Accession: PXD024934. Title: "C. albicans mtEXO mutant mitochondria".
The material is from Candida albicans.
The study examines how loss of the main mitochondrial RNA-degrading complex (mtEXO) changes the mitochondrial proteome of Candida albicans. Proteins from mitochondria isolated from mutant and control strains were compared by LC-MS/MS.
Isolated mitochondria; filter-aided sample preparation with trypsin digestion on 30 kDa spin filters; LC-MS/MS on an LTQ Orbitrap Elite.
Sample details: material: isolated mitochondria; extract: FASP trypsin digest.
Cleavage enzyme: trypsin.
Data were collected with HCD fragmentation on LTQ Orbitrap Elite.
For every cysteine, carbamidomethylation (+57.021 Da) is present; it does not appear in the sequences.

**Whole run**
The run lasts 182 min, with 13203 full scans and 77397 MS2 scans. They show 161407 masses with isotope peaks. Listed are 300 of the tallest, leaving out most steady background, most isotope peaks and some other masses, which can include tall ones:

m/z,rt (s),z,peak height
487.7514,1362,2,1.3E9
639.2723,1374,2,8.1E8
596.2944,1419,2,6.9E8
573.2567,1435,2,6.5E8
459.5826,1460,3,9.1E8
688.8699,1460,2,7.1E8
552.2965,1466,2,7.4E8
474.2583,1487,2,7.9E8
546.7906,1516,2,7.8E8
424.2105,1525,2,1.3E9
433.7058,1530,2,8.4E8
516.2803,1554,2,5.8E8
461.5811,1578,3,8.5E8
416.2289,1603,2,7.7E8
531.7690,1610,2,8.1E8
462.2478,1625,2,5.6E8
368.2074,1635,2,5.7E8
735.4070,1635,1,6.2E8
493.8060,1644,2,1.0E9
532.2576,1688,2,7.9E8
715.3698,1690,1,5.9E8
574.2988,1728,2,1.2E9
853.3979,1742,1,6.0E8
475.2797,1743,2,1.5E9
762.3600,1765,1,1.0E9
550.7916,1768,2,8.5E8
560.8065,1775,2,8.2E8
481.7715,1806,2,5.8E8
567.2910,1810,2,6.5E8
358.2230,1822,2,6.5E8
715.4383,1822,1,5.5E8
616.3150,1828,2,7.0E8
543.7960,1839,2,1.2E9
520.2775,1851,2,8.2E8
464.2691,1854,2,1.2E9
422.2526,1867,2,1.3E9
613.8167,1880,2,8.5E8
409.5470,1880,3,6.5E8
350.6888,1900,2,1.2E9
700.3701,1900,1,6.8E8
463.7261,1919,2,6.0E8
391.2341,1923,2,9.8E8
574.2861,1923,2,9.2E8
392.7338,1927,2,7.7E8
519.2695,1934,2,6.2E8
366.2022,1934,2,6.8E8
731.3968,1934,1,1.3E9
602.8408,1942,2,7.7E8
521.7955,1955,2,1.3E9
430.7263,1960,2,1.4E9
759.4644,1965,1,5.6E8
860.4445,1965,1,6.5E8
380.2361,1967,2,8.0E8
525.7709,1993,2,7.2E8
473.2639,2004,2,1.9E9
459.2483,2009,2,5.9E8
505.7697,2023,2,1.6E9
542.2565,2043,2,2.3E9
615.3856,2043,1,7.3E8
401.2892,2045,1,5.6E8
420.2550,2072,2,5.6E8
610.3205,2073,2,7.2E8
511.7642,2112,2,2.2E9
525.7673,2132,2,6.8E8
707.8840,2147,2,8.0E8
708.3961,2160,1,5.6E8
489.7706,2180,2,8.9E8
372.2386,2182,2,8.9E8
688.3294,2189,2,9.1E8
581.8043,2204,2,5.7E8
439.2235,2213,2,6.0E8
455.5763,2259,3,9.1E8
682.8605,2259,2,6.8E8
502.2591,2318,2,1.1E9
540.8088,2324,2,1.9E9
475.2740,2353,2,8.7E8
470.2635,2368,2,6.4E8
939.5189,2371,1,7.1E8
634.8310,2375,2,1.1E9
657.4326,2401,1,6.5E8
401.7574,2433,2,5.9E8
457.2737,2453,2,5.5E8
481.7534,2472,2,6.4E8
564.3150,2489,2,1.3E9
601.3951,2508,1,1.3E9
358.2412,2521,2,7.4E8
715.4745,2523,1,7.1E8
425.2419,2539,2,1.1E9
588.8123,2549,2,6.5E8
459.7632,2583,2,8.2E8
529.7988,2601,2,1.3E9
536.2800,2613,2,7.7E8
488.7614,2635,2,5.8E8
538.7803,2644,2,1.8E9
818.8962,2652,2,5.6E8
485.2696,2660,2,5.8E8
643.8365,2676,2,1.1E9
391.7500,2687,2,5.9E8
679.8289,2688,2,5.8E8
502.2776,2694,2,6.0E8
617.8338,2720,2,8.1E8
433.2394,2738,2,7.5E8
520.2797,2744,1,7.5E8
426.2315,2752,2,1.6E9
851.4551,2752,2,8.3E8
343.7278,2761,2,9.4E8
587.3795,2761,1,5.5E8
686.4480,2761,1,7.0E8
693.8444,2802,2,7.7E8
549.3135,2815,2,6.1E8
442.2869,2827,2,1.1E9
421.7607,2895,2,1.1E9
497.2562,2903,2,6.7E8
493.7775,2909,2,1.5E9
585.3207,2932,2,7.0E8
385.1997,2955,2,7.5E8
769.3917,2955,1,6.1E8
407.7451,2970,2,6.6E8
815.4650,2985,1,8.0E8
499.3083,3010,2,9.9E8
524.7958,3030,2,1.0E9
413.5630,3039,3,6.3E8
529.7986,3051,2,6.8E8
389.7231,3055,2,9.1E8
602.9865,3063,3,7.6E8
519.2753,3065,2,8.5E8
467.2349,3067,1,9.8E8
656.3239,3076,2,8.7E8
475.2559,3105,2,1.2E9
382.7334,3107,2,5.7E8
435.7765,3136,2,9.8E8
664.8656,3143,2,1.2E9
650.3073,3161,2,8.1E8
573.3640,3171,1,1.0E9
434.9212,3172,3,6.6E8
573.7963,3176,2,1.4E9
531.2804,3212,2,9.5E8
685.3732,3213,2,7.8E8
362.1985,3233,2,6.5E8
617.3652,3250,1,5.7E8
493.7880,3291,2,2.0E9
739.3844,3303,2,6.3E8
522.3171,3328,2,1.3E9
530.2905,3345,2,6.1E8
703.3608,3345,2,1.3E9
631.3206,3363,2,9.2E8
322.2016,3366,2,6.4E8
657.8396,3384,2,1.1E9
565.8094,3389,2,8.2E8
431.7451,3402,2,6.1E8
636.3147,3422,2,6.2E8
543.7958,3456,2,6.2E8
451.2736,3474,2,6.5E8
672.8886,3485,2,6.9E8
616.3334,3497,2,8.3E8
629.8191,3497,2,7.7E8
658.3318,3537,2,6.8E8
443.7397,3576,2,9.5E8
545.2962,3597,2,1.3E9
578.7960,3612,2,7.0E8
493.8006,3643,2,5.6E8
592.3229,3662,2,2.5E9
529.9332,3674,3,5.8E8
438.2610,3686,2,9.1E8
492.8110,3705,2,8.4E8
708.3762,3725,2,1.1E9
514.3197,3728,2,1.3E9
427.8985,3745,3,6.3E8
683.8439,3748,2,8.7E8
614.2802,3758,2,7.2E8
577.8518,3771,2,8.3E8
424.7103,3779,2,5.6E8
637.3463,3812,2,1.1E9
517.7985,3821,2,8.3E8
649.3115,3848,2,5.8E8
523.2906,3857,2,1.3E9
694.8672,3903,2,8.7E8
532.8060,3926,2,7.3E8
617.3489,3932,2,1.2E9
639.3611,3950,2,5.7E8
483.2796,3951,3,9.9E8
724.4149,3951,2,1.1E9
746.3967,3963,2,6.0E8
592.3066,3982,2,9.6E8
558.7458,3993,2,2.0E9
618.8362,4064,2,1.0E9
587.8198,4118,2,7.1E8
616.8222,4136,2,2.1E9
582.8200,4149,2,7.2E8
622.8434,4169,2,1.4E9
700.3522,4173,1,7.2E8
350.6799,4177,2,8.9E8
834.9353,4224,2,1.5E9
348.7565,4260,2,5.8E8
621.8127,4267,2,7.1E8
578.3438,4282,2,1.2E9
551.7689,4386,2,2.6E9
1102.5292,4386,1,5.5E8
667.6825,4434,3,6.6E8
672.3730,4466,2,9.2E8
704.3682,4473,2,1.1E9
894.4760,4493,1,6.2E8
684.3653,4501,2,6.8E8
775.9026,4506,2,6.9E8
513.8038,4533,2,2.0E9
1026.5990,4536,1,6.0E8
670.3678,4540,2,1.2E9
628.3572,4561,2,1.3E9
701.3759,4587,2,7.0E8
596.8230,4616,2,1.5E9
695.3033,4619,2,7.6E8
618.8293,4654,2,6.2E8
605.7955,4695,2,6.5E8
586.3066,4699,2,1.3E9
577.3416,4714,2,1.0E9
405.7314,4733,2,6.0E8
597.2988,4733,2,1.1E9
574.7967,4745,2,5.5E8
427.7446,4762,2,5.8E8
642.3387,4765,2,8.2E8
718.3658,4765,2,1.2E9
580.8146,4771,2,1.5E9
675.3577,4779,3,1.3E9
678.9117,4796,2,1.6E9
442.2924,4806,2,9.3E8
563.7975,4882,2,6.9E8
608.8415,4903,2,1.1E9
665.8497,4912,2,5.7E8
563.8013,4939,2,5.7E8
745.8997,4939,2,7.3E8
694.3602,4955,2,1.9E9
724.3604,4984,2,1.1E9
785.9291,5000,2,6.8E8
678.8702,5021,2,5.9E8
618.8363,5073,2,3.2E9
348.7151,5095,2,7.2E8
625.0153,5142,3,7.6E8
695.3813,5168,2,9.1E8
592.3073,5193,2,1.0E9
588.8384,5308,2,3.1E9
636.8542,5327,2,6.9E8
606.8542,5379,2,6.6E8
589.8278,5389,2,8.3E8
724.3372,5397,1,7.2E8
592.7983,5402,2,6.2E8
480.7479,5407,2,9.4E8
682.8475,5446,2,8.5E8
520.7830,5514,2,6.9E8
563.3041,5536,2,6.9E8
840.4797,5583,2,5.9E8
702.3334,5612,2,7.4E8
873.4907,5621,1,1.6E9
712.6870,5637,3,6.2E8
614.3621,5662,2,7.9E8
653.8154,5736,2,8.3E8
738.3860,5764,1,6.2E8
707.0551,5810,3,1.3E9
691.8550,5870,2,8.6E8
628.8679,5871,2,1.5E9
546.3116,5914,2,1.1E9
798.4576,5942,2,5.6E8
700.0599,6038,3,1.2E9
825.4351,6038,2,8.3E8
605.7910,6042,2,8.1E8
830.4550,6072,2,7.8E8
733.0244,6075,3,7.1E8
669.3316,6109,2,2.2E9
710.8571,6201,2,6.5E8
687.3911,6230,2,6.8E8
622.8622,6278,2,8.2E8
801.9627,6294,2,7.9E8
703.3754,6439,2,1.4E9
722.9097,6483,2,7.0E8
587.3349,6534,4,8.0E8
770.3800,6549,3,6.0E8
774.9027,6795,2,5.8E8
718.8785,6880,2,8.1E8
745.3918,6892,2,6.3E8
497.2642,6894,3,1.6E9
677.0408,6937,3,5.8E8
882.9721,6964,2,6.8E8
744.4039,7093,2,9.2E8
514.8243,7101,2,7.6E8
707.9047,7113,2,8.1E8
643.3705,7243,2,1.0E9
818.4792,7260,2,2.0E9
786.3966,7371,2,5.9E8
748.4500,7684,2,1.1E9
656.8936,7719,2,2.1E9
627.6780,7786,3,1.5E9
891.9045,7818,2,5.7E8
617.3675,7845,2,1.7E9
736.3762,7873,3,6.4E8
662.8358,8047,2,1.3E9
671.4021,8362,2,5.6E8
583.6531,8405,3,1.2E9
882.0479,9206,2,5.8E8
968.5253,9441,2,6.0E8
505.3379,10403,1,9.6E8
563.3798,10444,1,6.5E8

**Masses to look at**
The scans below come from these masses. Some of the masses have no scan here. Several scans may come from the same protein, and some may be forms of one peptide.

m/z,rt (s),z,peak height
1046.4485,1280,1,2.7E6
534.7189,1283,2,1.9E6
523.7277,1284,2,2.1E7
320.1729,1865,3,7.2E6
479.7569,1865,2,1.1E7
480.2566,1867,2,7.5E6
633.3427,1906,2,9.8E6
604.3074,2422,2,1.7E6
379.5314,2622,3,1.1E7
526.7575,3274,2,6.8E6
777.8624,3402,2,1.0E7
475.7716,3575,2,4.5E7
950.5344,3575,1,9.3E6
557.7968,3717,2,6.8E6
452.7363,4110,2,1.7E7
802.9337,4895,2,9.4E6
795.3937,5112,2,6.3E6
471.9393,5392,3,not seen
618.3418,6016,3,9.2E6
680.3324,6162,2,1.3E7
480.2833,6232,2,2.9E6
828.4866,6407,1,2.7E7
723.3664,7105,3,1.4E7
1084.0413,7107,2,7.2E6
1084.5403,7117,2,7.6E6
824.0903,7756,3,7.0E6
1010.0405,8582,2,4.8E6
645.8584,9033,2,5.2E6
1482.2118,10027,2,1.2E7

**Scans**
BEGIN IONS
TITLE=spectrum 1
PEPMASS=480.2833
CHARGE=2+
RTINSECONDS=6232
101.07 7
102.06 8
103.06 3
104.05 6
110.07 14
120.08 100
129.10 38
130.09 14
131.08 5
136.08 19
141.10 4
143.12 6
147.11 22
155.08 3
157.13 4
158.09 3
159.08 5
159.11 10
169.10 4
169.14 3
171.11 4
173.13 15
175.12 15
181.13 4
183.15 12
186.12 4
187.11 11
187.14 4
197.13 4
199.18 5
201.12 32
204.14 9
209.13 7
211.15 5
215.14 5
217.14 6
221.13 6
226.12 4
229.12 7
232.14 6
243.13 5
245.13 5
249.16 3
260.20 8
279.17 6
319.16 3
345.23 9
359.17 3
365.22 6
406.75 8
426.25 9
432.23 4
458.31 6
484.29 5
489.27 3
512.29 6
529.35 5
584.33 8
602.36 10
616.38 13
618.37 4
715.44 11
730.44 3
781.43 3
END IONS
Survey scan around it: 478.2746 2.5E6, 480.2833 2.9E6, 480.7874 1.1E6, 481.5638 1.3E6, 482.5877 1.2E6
Suggested sequence: FPLLDNLK
Estimated probability: 0.99
Not ruled out: none in contention
Peak identities: 120.08 F immonium, 129.10 y1-H2O, 147.11 y1, 130.09 y1-NH3, 715.44 y6, 602.36 y5, 406.75 y7++, 260.20 y2, 217.14 a2, 245.13 b2, 489.27 y4

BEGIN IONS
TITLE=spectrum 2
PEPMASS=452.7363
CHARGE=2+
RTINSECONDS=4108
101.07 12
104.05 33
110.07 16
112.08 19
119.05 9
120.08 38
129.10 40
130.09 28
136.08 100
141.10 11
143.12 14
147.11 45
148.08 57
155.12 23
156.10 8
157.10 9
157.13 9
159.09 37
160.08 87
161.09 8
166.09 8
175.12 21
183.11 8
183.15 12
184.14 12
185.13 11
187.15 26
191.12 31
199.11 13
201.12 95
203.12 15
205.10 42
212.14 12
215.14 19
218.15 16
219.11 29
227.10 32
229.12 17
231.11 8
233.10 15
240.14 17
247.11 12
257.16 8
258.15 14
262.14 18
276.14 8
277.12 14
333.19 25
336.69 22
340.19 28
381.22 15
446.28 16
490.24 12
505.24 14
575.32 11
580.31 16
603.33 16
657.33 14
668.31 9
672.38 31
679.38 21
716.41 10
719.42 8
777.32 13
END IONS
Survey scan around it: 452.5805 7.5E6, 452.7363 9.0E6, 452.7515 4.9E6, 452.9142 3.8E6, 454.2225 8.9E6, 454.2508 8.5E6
Suggested sequence: MTPELWK
Estimated probability: 0.99
Not ruled out: none in contention
Peak identities: 147.11 y1, 205.10 a2, 129.10 y1-H2O, 159.09 W immonium, 104.05 M immonium, 672.38 y5, 130.09 y1-NH3, 340.19 int(PEL), 333.19 y2, 336.69 y5++, 446.28 y3, 233.10 b2, 575.32 y4

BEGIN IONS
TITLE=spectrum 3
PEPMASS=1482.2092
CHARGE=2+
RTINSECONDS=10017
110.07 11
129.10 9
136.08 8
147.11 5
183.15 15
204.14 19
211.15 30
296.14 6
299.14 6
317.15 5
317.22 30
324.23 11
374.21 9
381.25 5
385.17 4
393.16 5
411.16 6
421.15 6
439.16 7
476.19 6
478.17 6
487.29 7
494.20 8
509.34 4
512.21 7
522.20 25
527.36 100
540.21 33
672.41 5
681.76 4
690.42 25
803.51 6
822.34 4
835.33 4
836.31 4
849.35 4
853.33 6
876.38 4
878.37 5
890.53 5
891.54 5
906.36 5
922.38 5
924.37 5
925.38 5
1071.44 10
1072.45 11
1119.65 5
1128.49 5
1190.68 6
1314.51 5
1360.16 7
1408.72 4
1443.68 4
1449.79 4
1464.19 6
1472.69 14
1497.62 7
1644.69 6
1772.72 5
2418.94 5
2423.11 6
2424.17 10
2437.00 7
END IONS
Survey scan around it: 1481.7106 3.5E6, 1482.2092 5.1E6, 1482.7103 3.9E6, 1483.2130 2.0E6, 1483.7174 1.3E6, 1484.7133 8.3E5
Suggested sequence: no reliable match

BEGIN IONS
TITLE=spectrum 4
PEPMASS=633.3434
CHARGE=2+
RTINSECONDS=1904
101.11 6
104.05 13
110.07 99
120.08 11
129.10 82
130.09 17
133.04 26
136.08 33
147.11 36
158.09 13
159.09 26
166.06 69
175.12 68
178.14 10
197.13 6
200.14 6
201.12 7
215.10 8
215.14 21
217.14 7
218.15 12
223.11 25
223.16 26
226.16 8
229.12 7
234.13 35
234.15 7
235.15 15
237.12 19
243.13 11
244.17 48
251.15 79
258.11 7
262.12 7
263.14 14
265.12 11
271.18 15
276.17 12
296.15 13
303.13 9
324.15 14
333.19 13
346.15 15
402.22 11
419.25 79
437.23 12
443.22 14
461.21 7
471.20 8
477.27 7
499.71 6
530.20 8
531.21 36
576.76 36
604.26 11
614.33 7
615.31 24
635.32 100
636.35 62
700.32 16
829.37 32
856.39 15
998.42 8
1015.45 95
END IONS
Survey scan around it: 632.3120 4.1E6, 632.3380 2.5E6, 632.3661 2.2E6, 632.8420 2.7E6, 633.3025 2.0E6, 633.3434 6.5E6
Suggested sequence: no peptide assigned

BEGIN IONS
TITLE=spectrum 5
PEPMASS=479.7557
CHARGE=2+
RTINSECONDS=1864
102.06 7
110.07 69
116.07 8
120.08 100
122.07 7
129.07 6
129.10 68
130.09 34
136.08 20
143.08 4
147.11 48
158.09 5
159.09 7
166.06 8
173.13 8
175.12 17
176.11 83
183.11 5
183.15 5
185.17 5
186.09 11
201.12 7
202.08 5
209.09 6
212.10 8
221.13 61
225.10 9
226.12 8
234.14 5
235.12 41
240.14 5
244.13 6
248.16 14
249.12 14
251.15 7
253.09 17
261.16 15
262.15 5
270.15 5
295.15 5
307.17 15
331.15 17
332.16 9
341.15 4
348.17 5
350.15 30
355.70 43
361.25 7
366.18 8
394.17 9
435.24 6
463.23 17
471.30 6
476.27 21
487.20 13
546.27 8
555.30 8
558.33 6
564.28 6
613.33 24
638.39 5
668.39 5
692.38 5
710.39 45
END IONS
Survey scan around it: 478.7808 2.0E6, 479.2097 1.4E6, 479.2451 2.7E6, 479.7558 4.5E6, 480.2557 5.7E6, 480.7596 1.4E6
Suggested sequence: FTPHDITK
Estimated probability: 0.99
Not ruled out: none in contention
Peak identities: 120.08 F immonium, 110.07 H immonium, 129.10 y1-H2O, 221.13 a2, 147.11 y1, 710.39 y6, 355.70 y6++, 235.12 int(PH), 130.09 y1-NH3, 350.15 int(PHD), 613.33 y5, 476.27 y4, 463.23 int(PHDI), 253.09 int(HD), 307.17 y5++, 248.16 y2, 249.12 b2, 225.10 int(HD-CO), 366.18 int(HDI), 361.25 y3, 564.28 int(PHDIT), 692.38 y6-H2O

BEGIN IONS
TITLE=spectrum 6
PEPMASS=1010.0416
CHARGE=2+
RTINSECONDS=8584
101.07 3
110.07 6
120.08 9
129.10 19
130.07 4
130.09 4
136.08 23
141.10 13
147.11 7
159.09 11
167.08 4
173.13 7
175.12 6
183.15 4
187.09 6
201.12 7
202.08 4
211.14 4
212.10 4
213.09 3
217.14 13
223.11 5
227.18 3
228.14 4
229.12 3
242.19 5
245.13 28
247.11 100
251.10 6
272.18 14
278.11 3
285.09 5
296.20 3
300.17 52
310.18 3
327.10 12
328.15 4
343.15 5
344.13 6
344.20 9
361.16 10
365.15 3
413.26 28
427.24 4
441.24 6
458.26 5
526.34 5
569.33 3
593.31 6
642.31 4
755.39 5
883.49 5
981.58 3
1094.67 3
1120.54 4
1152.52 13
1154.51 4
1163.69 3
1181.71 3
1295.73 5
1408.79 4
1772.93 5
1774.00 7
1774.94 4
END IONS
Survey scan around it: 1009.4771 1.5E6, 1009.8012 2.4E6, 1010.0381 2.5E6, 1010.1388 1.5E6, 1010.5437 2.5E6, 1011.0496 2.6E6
Suggested sequence: LWIIKPTELSNISYNPM
Estimated probability: 0.99
Not ruled out: none in contention
Peak identities: 247.11 y2, 300.17 b2, 413.26 b3, 136.08 Y immonium, 272.18 a2, 159.09 W immonium, 361.16 y3, 201.12 int(LS), 173.13 int(LS-CO), 344.13 y3-NH3, 251.10 int(SY), 441.24 int(PTEL), 242.19 int(IK), 343.15 y3-H2O, 1295.73 b11, 526.34 b4, 223.11 int(SY-CO), 1772.93 b15, 212.10 int(NP), 228.14 int(NI), 328.15 int(PTE), 1408.79 b12, 642.31 int(PTELSN), 202.08 int(SN), 227.18 int(II), 365.15 int(SYN), 278.11 int(YN), 1181.71 b10, 1163.69 b10-H2O, 1094.67 b9, 981.58 b8

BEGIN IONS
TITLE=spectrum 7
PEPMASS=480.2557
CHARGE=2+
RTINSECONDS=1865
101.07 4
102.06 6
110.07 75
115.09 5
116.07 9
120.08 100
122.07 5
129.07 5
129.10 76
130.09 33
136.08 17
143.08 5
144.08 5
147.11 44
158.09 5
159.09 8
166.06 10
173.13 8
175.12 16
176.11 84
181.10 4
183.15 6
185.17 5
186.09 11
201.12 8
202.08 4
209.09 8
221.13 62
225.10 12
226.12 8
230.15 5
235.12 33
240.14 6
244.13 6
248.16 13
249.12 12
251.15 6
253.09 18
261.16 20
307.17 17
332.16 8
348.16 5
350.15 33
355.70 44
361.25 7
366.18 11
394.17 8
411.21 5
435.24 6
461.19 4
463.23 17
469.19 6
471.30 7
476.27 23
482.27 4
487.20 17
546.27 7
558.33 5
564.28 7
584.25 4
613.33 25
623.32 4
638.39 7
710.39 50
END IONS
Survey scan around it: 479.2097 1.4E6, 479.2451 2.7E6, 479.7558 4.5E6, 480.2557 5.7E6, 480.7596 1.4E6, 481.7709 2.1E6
Suggested sequence: FTPHDITK as its M+1 isotope
Estimated probability: 0.99
Not ruled out: none in contention
Peak identities: 120.08 F immonium, 129.10 y1-H2O, 110.07 H immonium, 221.13 a2, 710.39 y6, 147.11 y1, 355.70 y6++, 130.09 y1-NH3, 350.15 int(PHD), 235.12 int(PH), 613.33 y5, 476.27 y4, 253.09 int(HD), 463.23 int(PHDI), 307.17 y5++, 248.16 y2, 249.12 b2, 225.10 int(HD-CO), 366.18 int(HDI), 564.28 int(PHDIT), 361.25 y3, 230.15 y2-H2O

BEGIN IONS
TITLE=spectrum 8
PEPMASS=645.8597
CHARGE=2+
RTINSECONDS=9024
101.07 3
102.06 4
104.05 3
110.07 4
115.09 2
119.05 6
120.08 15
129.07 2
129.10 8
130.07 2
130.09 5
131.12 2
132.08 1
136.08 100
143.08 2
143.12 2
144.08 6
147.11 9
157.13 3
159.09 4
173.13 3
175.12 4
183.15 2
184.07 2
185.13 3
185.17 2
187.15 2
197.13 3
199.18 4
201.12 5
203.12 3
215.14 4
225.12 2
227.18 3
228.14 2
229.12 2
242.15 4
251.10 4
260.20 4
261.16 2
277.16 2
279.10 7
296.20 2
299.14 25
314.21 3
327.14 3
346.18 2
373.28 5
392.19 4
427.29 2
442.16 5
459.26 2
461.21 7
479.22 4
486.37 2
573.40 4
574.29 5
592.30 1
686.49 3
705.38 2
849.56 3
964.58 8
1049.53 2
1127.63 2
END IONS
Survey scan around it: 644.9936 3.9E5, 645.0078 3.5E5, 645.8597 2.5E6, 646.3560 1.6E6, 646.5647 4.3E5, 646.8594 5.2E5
Suggested sequence: YYDYLSILLK
Estimated probability: 0.90
Not ruled out: none in contention
Peak identities: 136.08 Y immonium, 299.14 a2, 147.11 y1, 964.58 y8, 129.10 y1-H2O, 279.10 int(YD), 201.12 int(LS), 442.16 b3, 130.09 y1-NH3, 373.28 y3, 260.20 y2, 573.40 y5, 251.10 int(YD-CO), 199.18 int(IL-CO), 479.22 int(DYLS), 392.19 int(DYL), 314.21 int(LSI), 173.13 int(LS-CO), 227.18 int(IL), 686.49 y6, 849.56 y7, 327.14 b2, 296.20 int(LSI-H2O), 486.37 y4, 427.29 int(LSIL), 277.16 int(YL)

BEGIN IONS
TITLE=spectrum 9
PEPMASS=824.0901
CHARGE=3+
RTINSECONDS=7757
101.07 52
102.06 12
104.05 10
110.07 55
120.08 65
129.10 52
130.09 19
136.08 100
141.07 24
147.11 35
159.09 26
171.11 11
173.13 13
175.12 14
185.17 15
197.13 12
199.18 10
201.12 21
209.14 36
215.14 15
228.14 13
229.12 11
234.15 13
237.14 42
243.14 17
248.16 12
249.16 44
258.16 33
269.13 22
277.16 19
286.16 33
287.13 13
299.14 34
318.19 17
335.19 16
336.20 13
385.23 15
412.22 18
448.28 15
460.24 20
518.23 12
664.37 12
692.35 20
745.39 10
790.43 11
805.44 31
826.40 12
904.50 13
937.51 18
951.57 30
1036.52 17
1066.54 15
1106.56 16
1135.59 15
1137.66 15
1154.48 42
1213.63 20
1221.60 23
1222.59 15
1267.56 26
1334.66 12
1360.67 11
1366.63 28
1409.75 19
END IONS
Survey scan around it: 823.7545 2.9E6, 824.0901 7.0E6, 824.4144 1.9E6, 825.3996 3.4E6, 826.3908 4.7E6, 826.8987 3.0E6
Suggested sequence: YLNKPEYQVLDDSVLDELTSK as its M+1 isotope
Estimated probability: 0.99
Not ruled out: none in contention
Peak identities: 136.08 Y immonium, 101.07 Q immonium, 129.10 y1-H2O, 249.16 a2, 147.11 y1, 805.44 y7, 159.09 y3-H2O++, 1221.60 y11, 692.35 y6, 277.16 b2, 130.09 y1-NH3, 1036.52 b8, 335.19 y3, 1106.56 y10, 448.28 y4, 1135.59 b9, 904.50 y8, 234.15 y2, 518.23 int(PEYQ), 102.06 E immonium, 1334.66 y12, 745.39 b6

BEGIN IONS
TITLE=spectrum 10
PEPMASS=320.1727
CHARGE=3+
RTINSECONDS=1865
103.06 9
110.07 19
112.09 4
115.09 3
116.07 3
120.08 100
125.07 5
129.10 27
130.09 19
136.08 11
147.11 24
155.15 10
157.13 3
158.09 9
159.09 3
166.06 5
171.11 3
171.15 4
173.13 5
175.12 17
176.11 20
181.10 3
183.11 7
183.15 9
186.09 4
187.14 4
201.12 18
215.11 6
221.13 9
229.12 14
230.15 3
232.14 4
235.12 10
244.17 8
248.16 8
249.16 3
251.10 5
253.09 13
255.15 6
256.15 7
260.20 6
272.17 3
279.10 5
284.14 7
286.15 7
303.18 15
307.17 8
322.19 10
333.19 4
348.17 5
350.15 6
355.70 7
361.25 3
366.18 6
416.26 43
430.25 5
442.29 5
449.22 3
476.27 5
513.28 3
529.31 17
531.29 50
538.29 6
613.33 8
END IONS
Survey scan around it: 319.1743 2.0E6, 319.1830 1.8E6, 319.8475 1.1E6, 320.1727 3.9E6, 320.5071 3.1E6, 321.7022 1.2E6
Same neutral mass as scan 5, in a different charge state and at about the same time. Recurring here: that scan's y1, y2, y3, y4, y5, y5++ and y6++.
Suggested sequence: FTPHDITK
Estimated probability: 0.99
Not ruled out: none in contention
Peak identities: 120.08 F immonium, 129.10 y1-H2O, 147.11 y1, 110.07 H immonium, 130.09 y1-NH3, 221.13 a2, 307.17 y5++, 248.16 y2, 613.33 y5, 355.70 y6++, 350.15 int(PHD), 366.18 int(HDI), 476.27 y4, 361.25 y3, 116.07 y2-NH3++, 230.15 y2-H2O

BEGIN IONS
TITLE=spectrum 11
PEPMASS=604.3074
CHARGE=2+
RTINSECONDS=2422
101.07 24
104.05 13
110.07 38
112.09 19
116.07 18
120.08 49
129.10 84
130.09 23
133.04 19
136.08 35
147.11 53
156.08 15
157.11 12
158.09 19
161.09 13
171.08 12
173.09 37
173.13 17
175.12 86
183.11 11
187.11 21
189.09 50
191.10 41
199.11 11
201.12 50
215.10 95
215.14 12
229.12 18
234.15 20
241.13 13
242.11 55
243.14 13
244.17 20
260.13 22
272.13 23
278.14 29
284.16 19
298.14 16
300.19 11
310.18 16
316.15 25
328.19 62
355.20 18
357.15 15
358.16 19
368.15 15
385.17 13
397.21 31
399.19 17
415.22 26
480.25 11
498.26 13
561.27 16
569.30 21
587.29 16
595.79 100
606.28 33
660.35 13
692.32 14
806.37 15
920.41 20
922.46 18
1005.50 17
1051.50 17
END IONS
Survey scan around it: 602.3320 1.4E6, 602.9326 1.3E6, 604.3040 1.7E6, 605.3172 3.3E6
Suggested sequence: REQFMNNLR
Estimated probability: 0.99
Not ruled out: none in contention
Peak identities: 595.79 prec-NH3++, 175.12 y1, 120.08 F immonium, 101.07 Q immonium, 920.41 b7, 158.09 y1-NH3, 112.09 R-NH3 immonium, 922.46 y7, 1051.50 y8, 561.27 b4, 806.37 b6, 692.32 b5, 104.05 M immonium, 157.11 y1-H2O

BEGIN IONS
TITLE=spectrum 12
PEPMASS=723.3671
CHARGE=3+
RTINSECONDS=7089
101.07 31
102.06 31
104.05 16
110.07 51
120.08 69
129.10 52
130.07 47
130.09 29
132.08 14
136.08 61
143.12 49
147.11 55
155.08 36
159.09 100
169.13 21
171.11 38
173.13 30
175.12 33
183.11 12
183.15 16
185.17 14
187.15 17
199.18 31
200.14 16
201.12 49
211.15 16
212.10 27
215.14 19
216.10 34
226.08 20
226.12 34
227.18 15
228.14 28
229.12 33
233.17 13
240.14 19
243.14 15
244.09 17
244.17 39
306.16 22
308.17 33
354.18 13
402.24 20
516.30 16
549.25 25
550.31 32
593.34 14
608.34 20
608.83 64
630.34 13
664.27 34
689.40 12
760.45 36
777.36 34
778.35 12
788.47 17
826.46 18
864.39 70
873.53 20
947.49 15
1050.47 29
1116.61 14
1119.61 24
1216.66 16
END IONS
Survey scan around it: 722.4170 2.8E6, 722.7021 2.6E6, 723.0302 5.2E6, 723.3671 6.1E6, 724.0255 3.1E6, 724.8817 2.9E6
Suggested sequence: IGHIEPLINEWSLDNEMR as its M+2 isotope
Estimated probability: 0.99
Not ruled out: none in contention
Peak identities: 159.09 W immonium, 864.39 y7, 110.07 H immonium, 143.12 a2, 171.11 b2, 760.45 b7, 664.27 y5, 777.36 y6, 175.12 y1, 308.17 b3, 550.31 b5, 102.06 E immonium, 1050.47 y8, 549.25 y4, 306.16 y2, 873.53 b8, 104.05 M immonium, 1116.61 b10

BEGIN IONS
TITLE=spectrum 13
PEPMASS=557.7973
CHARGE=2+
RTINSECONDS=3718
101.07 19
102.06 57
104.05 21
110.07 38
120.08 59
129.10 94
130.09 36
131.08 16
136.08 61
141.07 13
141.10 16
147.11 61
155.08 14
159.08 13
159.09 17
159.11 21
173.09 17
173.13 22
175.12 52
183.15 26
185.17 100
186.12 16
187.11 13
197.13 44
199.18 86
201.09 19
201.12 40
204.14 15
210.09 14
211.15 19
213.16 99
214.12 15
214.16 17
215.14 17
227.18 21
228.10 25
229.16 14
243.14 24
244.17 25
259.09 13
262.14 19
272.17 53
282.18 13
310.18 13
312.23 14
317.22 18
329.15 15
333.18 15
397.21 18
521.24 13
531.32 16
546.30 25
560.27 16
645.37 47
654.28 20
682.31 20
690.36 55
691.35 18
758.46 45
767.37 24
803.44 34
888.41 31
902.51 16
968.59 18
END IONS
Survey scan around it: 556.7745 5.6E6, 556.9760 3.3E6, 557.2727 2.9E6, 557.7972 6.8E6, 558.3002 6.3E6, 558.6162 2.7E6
Suggested sequence: IINVDYSYK
Estimated probability: 0.99
Not ruled out: none in contention
Peak identities: 129.10 y1-H2O, 199.18 a2, 136.08 Y immonium, 147.11 y1, 130.09 y1-NH3, 888.41 y7, 227.18 b2, 397.21 y3, 560.27 y4, 329.15 y5-H2O++, 310.18 y2

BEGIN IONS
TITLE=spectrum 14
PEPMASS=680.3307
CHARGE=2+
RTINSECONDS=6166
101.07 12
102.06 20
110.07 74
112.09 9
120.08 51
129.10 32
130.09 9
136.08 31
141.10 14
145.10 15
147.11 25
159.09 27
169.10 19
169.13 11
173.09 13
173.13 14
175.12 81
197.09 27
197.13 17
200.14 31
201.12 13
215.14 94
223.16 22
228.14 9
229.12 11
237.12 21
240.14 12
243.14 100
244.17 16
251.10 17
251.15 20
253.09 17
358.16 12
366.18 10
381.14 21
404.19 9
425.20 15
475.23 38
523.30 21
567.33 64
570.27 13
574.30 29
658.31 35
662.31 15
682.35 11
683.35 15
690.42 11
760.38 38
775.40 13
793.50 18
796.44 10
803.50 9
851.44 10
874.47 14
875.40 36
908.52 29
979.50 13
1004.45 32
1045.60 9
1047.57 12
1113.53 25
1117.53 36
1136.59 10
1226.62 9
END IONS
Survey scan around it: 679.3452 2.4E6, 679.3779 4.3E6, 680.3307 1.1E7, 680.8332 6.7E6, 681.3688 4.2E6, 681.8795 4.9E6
Suggested sequence: LELEDWVANDR
Estimated probability: 0.90
Not ruled out: none in contention
Peak identities: 243.14 b2, 215.14 a2, 175.12 y1, 760.38 y6, 475.23 y4, 1117.53 y9, 875.40 y7, 1004.45 y8, 574.30 y5, 159.09 W immonium, 102.06 E immonium, 358.16 int(LED), 112.09 R-NH3 immonium, 404.19 y3

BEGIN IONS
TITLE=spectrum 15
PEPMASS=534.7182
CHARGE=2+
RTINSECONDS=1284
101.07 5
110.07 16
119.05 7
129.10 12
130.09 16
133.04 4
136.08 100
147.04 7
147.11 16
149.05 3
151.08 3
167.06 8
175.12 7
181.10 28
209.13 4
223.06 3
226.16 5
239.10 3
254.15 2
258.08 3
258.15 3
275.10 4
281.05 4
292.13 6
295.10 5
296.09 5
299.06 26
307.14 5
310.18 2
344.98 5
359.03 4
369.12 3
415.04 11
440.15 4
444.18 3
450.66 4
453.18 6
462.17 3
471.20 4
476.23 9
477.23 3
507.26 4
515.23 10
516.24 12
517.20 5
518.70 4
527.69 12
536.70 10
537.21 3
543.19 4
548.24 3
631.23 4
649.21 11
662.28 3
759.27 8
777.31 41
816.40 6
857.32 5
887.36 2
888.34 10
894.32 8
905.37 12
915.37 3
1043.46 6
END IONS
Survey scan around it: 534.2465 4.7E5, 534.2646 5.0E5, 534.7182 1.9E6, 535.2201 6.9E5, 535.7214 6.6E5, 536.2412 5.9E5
Suggested sequence: YQGGDESYK plus a sodium ion in place of a proton (+21.982 Da), site not determined
Estimated probability: 0.90
Not ruled out: none in contention
Peak identities: 136.08 Y immonium, 777.31 y7, 147.11 y1, 130.09 y1-NH3, 905.37 y8, 129.10 y1-H2O, 888.34 y8-NH3, 759.27 b7, 453.18 y8++, 292.13 b2, 101.07 Q immonium, 275.10 b2-NH3, 548.24 y4, 444.18 y8-H2O++, 887.36 y8-H2O, 310.18 y2

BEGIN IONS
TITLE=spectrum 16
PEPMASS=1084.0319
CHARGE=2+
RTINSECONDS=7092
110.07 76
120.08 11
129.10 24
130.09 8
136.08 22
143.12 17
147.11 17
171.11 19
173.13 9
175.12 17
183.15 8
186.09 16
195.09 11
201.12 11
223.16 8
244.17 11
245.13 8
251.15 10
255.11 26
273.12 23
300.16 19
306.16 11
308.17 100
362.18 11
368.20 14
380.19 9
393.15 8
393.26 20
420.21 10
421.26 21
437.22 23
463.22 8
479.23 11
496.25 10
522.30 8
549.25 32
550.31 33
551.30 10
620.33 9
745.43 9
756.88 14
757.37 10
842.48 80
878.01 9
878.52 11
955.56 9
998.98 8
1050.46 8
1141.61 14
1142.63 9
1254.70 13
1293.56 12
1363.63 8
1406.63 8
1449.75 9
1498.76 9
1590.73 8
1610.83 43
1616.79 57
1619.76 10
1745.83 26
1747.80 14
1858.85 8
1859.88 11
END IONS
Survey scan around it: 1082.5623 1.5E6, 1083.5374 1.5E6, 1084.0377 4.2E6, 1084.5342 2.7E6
Suggested sequence: IGHIEPLINEWSLDNEMR as its M+1 isotope
Estimated probability: 0.90
Not ruled out: none in contention
Peak identities: 308.17 b3, 110.07 H immonium, 1616.79 y13, 550.31 b5, 549.25 y4, 1745.83 y14, 437.22 int(GHIE), 421.26 b4, 393.26 a4, 171.11 b2, 175.12 y1, 143.12 a2, 1293.56 y10, 362.18 int(HIE-H2O), 306.16 y2, 380.19 int(HIE), 1050.46 y8, 522.30 a5

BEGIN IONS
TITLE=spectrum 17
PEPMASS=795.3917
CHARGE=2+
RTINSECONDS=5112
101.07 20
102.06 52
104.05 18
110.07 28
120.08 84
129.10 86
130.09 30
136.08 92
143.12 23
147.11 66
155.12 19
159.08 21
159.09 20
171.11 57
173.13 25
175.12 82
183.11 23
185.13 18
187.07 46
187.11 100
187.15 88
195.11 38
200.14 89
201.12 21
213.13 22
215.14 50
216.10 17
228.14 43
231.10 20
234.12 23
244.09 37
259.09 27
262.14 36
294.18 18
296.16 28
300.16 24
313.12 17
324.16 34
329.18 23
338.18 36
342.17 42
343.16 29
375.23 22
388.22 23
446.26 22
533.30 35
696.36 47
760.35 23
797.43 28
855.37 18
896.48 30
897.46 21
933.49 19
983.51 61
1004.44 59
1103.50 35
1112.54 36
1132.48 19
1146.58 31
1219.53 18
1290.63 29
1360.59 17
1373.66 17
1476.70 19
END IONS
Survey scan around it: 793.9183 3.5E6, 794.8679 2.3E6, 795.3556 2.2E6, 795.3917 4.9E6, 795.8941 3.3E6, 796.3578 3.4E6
Suggested sequence: IGEGSYSTVYSALDK
Estimated probability: 0.99
Not ruled out: none in contention
Peak identities: 136.08 Y immonium, 129.10 y1-H2O, 147.11 y1, 983.51 y9, 171.11 b2, 102.06 E immonium, 696.36 y6, 244.09 int(GEG), 262.14 y2, 533.30 y5, 1146.58 y10, 130.09 y1-NH3, 896.48 y8, 1290.63 y12, 300.16 b3, 143.12 a2, 446.26 y4, 375.23 y3, 1476.70 y14

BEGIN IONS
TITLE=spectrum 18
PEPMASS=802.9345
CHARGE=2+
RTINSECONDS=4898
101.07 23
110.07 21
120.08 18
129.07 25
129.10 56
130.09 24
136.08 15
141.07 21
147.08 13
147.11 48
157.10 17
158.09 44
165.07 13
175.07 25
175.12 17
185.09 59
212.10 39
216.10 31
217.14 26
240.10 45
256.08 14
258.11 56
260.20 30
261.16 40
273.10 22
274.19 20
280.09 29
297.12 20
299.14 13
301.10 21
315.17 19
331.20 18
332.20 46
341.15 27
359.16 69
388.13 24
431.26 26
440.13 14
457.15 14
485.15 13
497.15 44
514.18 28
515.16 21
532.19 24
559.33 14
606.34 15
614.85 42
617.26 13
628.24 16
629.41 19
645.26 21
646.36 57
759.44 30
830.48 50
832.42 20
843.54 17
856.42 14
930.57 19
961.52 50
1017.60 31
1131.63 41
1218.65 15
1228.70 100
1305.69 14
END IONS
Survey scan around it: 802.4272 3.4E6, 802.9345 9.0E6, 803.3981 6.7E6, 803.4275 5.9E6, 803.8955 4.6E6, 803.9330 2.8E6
Suggested sequence: SSTTPNSSTIQQILK
Estimated probability: 0.99
Not ruled out: none in contention
Peak identities: 1228.70 y11, 359.16 b4-H2O, 129.10 y1-H2O, 258.11 b3-H2O, 147.11 y1, 614.85 y11++, 1131.63 y10, 1017.60 y9, 260.20 y2, 175.07 b2, 130.09 y1-NH3, 101.07 Q immonium, 930.57 y8, 843.54 y7, 606.34 y11-NH3++, 299.14 int(PNS), 147.08 a2

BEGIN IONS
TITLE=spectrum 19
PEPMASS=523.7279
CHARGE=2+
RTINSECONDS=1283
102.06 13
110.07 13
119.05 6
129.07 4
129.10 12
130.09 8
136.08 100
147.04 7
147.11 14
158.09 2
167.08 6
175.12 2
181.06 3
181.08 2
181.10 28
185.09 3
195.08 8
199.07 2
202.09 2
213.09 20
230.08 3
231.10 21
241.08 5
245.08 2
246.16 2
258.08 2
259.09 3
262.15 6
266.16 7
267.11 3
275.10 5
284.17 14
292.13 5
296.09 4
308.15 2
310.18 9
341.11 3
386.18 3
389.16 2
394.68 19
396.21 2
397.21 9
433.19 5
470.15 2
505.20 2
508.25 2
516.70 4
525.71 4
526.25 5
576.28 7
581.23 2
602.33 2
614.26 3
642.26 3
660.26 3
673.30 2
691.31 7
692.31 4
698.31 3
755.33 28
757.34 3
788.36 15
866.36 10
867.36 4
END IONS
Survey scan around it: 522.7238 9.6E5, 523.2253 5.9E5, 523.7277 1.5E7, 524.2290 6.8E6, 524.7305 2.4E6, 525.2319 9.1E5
Against scan 15, this peptide measures about 21.98 Da lighter. Recurring here: that scan's b2, y1 and y2. Moved by the same mass: scan 15's y4 to 526.25, y7 to 755.33.
Suggested sequence: YQGGDESYK
Estimated probability: 0.99
Not ruled out: none in contention
Peak identities: 136.08 Y immonium, 755.33 y7, 147.11 y1, 102.06 E immonium, 129.10 y1-H2O, 866.36 y8-NH3, 397.21 y3, 310.18 y2, 130.09 y1-NH3, 526.25 y4, 433.19 y8-H2O++, 275.10 b2-NH3, 292.13 b2, 698.31 y6, 230.08 int(GGD)

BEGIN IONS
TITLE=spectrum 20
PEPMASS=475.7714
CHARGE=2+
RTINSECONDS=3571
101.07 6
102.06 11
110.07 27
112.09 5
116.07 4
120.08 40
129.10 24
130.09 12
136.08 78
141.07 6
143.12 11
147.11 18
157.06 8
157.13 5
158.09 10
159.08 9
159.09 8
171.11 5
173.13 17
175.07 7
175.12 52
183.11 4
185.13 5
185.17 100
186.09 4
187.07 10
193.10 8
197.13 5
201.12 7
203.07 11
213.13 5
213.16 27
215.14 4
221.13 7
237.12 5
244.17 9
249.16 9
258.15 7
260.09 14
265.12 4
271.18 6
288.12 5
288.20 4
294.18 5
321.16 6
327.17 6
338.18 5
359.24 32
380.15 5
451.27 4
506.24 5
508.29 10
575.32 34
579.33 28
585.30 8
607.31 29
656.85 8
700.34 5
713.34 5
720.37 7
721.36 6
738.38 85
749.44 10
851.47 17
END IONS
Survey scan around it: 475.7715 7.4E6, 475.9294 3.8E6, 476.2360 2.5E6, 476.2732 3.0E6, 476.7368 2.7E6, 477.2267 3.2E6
Suggested sequence: VLYTDALR
Estimated probability: 0.99
Not ruled out: none in contention
Peak identities: 185.17 a2, 738.38 y6, 136.08 Y immonium, 175.12 y1, 575.32 y5, 359.24 y3, 213.16 b2, 851.47 y7, 158.09 y1-NH3, 187.07 int(DA), 159.08 int(DA-CO), 720.37 y6-H2O, 271.18 y2-NH3, 112.09 R-NH3 immonium, 380.15 int(YTD), 157.13 int(AL-CO), 237.12 int(YT-CO), 185.13 int(AL), 288.12 int(TDA), 288.20 y2, 265.12 int(YT)

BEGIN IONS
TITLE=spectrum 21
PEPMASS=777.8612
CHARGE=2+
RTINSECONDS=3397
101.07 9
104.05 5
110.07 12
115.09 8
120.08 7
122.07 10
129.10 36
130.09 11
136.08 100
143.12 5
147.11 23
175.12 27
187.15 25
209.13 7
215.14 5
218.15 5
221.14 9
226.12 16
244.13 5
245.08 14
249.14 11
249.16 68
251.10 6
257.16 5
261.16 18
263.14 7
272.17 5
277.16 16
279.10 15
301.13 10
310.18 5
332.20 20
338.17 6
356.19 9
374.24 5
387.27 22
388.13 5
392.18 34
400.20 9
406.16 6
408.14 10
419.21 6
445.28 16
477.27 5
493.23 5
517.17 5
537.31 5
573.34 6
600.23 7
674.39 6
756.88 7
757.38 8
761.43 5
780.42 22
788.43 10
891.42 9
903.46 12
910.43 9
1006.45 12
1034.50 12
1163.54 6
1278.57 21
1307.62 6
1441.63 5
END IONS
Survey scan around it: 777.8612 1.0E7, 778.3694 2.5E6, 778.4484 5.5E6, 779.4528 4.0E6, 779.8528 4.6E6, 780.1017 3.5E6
Suggested sequence: IYDEMDNTQLANK
Estimated probability: 0.99
Not ruled out: none in contention
Peak identities: 136.08 Y immonium, 249.16 a2, 129.10 y1-H2O, 392.18 b3, 147.11 y1, 1278.57 y11, 332.20 y3, 261.16 y2, 445.28 y4, 277.16 b2, 279.10 int(YD), 245.08 int(DE), 1034.50 y9, 903.46 y8, 130.09 y1-NH3, 408.14 int(YDE), 788.43 y7, 101.07 Q immonium, 1163.54 y10, 573.34 y5, 674.39 y6, 251.10 int(YD-CO), 104.05 M immonium, 244.13 y2-NH3, 1441.63 y12

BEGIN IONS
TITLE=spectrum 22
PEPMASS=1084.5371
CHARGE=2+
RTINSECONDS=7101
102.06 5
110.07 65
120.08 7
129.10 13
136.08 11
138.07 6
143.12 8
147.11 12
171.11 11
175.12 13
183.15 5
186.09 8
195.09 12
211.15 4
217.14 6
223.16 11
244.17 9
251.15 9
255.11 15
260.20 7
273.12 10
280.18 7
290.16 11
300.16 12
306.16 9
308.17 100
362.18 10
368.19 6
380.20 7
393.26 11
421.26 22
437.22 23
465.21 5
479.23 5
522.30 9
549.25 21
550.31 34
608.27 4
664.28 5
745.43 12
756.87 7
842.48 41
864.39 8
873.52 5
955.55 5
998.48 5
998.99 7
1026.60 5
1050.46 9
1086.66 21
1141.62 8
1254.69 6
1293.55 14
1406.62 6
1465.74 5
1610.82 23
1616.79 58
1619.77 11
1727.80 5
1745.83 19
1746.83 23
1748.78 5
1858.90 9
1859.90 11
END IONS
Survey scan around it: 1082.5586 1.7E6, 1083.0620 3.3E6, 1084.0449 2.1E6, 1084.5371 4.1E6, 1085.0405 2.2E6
Suggested sequence: IGHIEPLINEWSLDNEMR as its M+2 isotope
Estimated probability: 0.90
Not ruled out: none in contention
Peak identities: 308.17 b3, 110.07 H immonium, 1616.79 y13, 550.31 b5, 437.22 int(GHIE), 1746.83 y14 iso1, 421.26 b4, 549.25 y4, 1745.83 y14, 1293.55 y10, 175.12 y1, 195.09 int(GH), 1859.90 y15 iso1, 393.26 a4, 223.16 int(HI-CO), 290.16 b3-H2O, 171.11 b2, 362.18 int(HIE-H2O), 522.30 a5, 306.16 y2, 1858.90 y15, 251.15 int(HI), 1050.46 y8, 143.12 a2, 864.39 y7, 998.99 y16++ iso1, 380.20 int(HIE), 280.18 a3, 1406.62 y11, 1727.80 y14-H2O, 664.28 y5, 998.48 y16++, 102.06 E immonium, 873.52 b8, 183.15 int(PL-CO), 211.15 int(PL)

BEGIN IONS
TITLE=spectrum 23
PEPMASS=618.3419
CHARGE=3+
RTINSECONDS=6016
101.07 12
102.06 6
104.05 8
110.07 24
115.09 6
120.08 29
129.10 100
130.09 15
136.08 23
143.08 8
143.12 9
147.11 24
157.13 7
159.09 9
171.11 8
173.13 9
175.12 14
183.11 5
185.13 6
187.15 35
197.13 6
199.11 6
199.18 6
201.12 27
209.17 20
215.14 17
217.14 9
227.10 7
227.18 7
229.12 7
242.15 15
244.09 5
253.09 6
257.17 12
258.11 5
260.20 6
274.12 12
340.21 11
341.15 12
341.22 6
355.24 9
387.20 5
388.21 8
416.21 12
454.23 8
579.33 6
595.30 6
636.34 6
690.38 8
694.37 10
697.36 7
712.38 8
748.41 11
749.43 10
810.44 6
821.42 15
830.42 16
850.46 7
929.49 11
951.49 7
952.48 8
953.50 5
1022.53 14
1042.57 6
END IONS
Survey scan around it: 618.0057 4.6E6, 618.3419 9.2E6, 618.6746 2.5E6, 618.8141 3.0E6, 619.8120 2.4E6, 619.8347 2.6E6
Suggested sequence: DLKPENILVGHDFNLK as its M+1 isotope
Estimated probability: 0.99
Not ruled out: none in contention
Peak identities: 129.10 y1-H2O, 120.08 F immonium, 201.12 a2, 110.07 H immonium, 147.11 y1, 830.42 y7, 130.09 y1-NH3, 341.15 int(PEN), 748.41 y13++, 929.49 y8, 454.23 int(PENI), 697.36 b6, 229.12 b2, 810.44 b7, 341.22 int(NIL), 1042.57 y9, 260.20 y2, 636.34 y5, 102.06 E immonium, 387.20 y6++

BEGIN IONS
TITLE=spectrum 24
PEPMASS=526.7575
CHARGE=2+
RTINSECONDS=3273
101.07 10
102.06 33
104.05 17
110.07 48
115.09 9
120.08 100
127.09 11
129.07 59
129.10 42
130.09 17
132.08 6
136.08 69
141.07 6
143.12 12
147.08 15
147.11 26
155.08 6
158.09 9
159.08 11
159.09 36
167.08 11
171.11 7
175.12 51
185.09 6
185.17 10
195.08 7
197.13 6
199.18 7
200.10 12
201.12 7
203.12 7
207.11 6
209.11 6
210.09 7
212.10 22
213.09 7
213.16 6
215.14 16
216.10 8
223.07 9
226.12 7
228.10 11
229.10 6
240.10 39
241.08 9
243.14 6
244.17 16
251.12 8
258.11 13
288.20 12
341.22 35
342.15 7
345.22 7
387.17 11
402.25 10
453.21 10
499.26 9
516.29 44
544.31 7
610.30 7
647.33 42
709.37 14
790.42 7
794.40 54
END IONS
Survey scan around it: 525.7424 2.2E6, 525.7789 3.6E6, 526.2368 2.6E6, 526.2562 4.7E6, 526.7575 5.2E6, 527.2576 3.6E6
Suggested sequence: EQFMNNLR as its M+1 isotope
Estimated probability: 0.99
Not ruled out: none in contention
Peak identities: 120.08 F immonium, 794.40 y6, 175.12 y1, 516.29 y4, 647.33 y5, 240.10 b2-H2O, 102.06 a1, 104.05 M immonium, 258.11 b2, 288.20 y2, 387.17 b3-H2O, 402.25 y3, 101.07 Q immonium, 158.09 y1-NH3, 499.26 y4-NH3, 241.08 b2-NH3, 229.10 int(NN)

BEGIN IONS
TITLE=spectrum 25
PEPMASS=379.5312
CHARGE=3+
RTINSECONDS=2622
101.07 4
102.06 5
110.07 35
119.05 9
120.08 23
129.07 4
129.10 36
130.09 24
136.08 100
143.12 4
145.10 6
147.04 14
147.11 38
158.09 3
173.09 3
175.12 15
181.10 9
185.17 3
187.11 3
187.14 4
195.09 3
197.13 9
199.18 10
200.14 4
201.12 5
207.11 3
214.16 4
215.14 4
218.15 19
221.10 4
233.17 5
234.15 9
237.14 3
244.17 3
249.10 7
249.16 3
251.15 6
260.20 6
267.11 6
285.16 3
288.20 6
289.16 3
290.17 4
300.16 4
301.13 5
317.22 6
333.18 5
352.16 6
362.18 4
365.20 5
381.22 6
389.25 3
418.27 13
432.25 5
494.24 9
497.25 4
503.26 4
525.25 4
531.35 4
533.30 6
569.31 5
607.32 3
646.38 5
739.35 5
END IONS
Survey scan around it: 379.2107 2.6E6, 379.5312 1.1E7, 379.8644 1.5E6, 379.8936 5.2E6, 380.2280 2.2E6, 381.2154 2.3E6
Suggested sequence: YQLYHVDAK
Estimated probability: 0.99
Not ruled out: none in contention
Peak identities: 136.08 Y immonium, 147.11 y1, 129.10 y1-H2O, 110.07 H immonium, 130.09 y1-NH3, 218.15 y2, 352.16 int(HVD), 301.13 int(YH), 333.18 y3, 432.25 y4, 569.31 y5, 201.12 y2-NH3, 101.07 Q immonium, 200.14 y2-H2O, 237.14 int(HV), 285.16 y5++
Apparently also in the isolation window: VQHEIITGLK/3 at m/z 379.89, with 260.20 y2, 317.22 y3, 365.20 b3, 418.27 y4, 494.24 b4, 531.35 y5, 607.32 b5

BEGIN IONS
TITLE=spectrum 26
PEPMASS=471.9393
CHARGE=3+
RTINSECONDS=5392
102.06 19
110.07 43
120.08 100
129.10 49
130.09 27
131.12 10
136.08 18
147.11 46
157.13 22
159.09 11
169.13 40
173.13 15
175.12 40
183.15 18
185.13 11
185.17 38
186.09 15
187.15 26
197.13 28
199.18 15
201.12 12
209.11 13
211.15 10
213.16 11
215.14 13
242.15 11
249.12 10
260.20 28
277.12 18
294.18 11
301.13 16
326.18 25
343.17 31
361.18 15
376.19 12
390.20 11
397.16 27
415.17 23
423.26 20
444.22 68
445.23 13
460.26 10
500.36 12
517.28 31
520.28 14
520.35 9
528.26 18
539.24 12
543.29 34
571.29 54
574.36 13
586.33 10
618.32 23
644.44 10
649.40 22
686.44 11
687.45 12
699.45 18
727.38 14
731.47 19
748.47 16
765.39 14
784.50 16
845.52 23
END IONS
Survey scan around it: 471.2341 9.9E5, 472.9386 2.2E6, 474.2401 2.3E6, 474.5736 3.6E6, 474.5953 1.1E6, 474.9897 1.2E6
Suggested sequence: HYNLTPILNSIK as its M+1 isotope
Estimated probability: 0.99
Not ruled out: none in contention
Peak identities: 129.10 y1-H2O, 147.11 y1, 110.07 H immonium, 260.20 y2, 130.09 y1-NH3, 397.16 b3-H2O, 415.17 b3, 136.08 Y immonium, 528.26 b4, 784.50 y7, 301.13 b2, 574.36 y5, 687.45 y6

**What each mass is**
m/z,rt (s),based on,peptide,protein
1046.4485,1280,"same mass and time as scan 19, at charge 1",YQGGDESYK,"ATPase expression protein 2, mitochondrial (Q5ADL2)"
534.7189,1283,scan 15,"YQGGDESYK plus a sodium ion in place of a proton (+21.982 Da), site not determined","ATPase expression protein 2, mitochondrial (Q5ADL2)"
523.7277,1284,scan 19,YQGGDESYK,"ATPase expression protein 2, mitochondrial (Q5ADL2)"
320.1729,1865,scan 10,FTPHDITK,"ATPase expression protein 2, mitochondrial (Q5ADL2)"
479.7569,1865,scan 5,FTPHDITK,"ATPase expression protein 2, mitochondrial (Q5ADL2)"
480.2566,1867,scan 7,FTPHDITK as its M+1 isotope,"ATPase expression protein 2, mitochondrial (Q5ADL2)"
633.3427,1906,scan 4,not assigned,-
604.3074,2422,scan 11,REQFMNNLR,"ATPase expression protein 2, mitochondrial (Q5ADL2)"
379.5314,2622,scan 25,YQLYHVDAK,"ATPase expression protein 2, mitochondrial (Q5ADL2)"
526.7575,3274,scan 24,EQFMNNLR as its M+1 isotope,"ATPase expression protein 2, mitochondrial (Q5ADL2)"
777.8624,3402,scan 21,IYDEMDNTQLANK,"ATPase expression protein 2, mitochondrial (Q5ADL2)"
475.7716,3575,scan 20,VLYTDALR,"ATPase expression protein 2, mitochondrial (Q5ADL2)"
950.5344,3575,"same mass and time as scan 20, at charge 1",VLYTDALR,"ATPase expression protein 2, mitochondrial (Q5ADL2)"
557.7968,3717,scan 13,IINVDYSYK,PKH3
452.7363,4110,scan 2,MTPELWK,"ATPase expression protein 2, mitochondrial (Q5ADL2)"
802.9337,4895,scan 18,SSTTPNSSTIQQILK,"ATPase expression protein 2, mitochondrial (Q5ADL2)"
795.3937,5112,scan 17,IGEGSYSTVYSALDK,PKH3
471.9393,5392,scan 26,HYNLTPILNSIK as its M+1 isotope,"ATPase expression protein 2, mitochondrial (Q5ADL2)"
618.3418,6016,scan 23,DLKPENILVGHDFNLK as its M+1 isotope,PKH3
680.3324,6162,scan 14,LELEDWVANDR,"ATPase expression protein 2, mitochondrial (Q5ADL2)"
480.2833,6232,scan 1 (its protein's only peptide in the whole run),FPLLDNLK,RSC4 (rests on one peptide)
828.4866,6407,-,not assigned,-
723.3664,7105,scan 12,IGHIEPLINEWSLDNEMR as its M+2 isotope,"ATPase expression protein 2, mitochondrial (Q5ADL2)"
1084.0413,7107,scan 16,IGHIEPLINEWSLDNEMR as its M+1 isotope,"ATPase expression protein 2, mitochondrial (Q5ADL2)"
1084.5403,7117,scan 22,IGHIEPLINEWSLDNEMR as its M+2 isotope,"ATPase expression protein 2, mitochondrial (Q5ADL2)"
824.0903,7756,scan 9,YLNKPEYQVLDDSVLDELTSK as its M+1 isotope,PKH3
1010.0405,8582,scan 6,LWIIKPTELSNISYNPM,"ATPase expression protein 2, mitochondrial (Q5ADL2)"
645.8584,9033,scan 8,YYDYLSILLK,"ATPase expression protein 2, mitochondrial (Q5ADL2)"
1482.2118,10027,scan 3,not assigned,-

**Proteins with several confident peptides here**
- Scans 2, 5, 6, 7, 8, 10, 11, 12, 14, 15, 16, 18, 19, 20, 21, 22, 24, 25 and 26: 14 peptides of ATPase expression protein 2, mitochondrial (CAALFM_C306740WA, Q5ADL2). These scans cover residues 51-65, 155-166, 177-184, 255-263, 266-272, 285-301, 408-420, 533-542, 544-552, 574-581, 593-621 and 633-641 of its 654 residues.
- Scans 9, 13, 17 and 23: 4 peptides of non-specific serine/threonine protein kinase (PKH3, A0A1D8PPB9). These scans cover residues 51-65, 170-185, 278-286 and 633-653 of its 861 residues.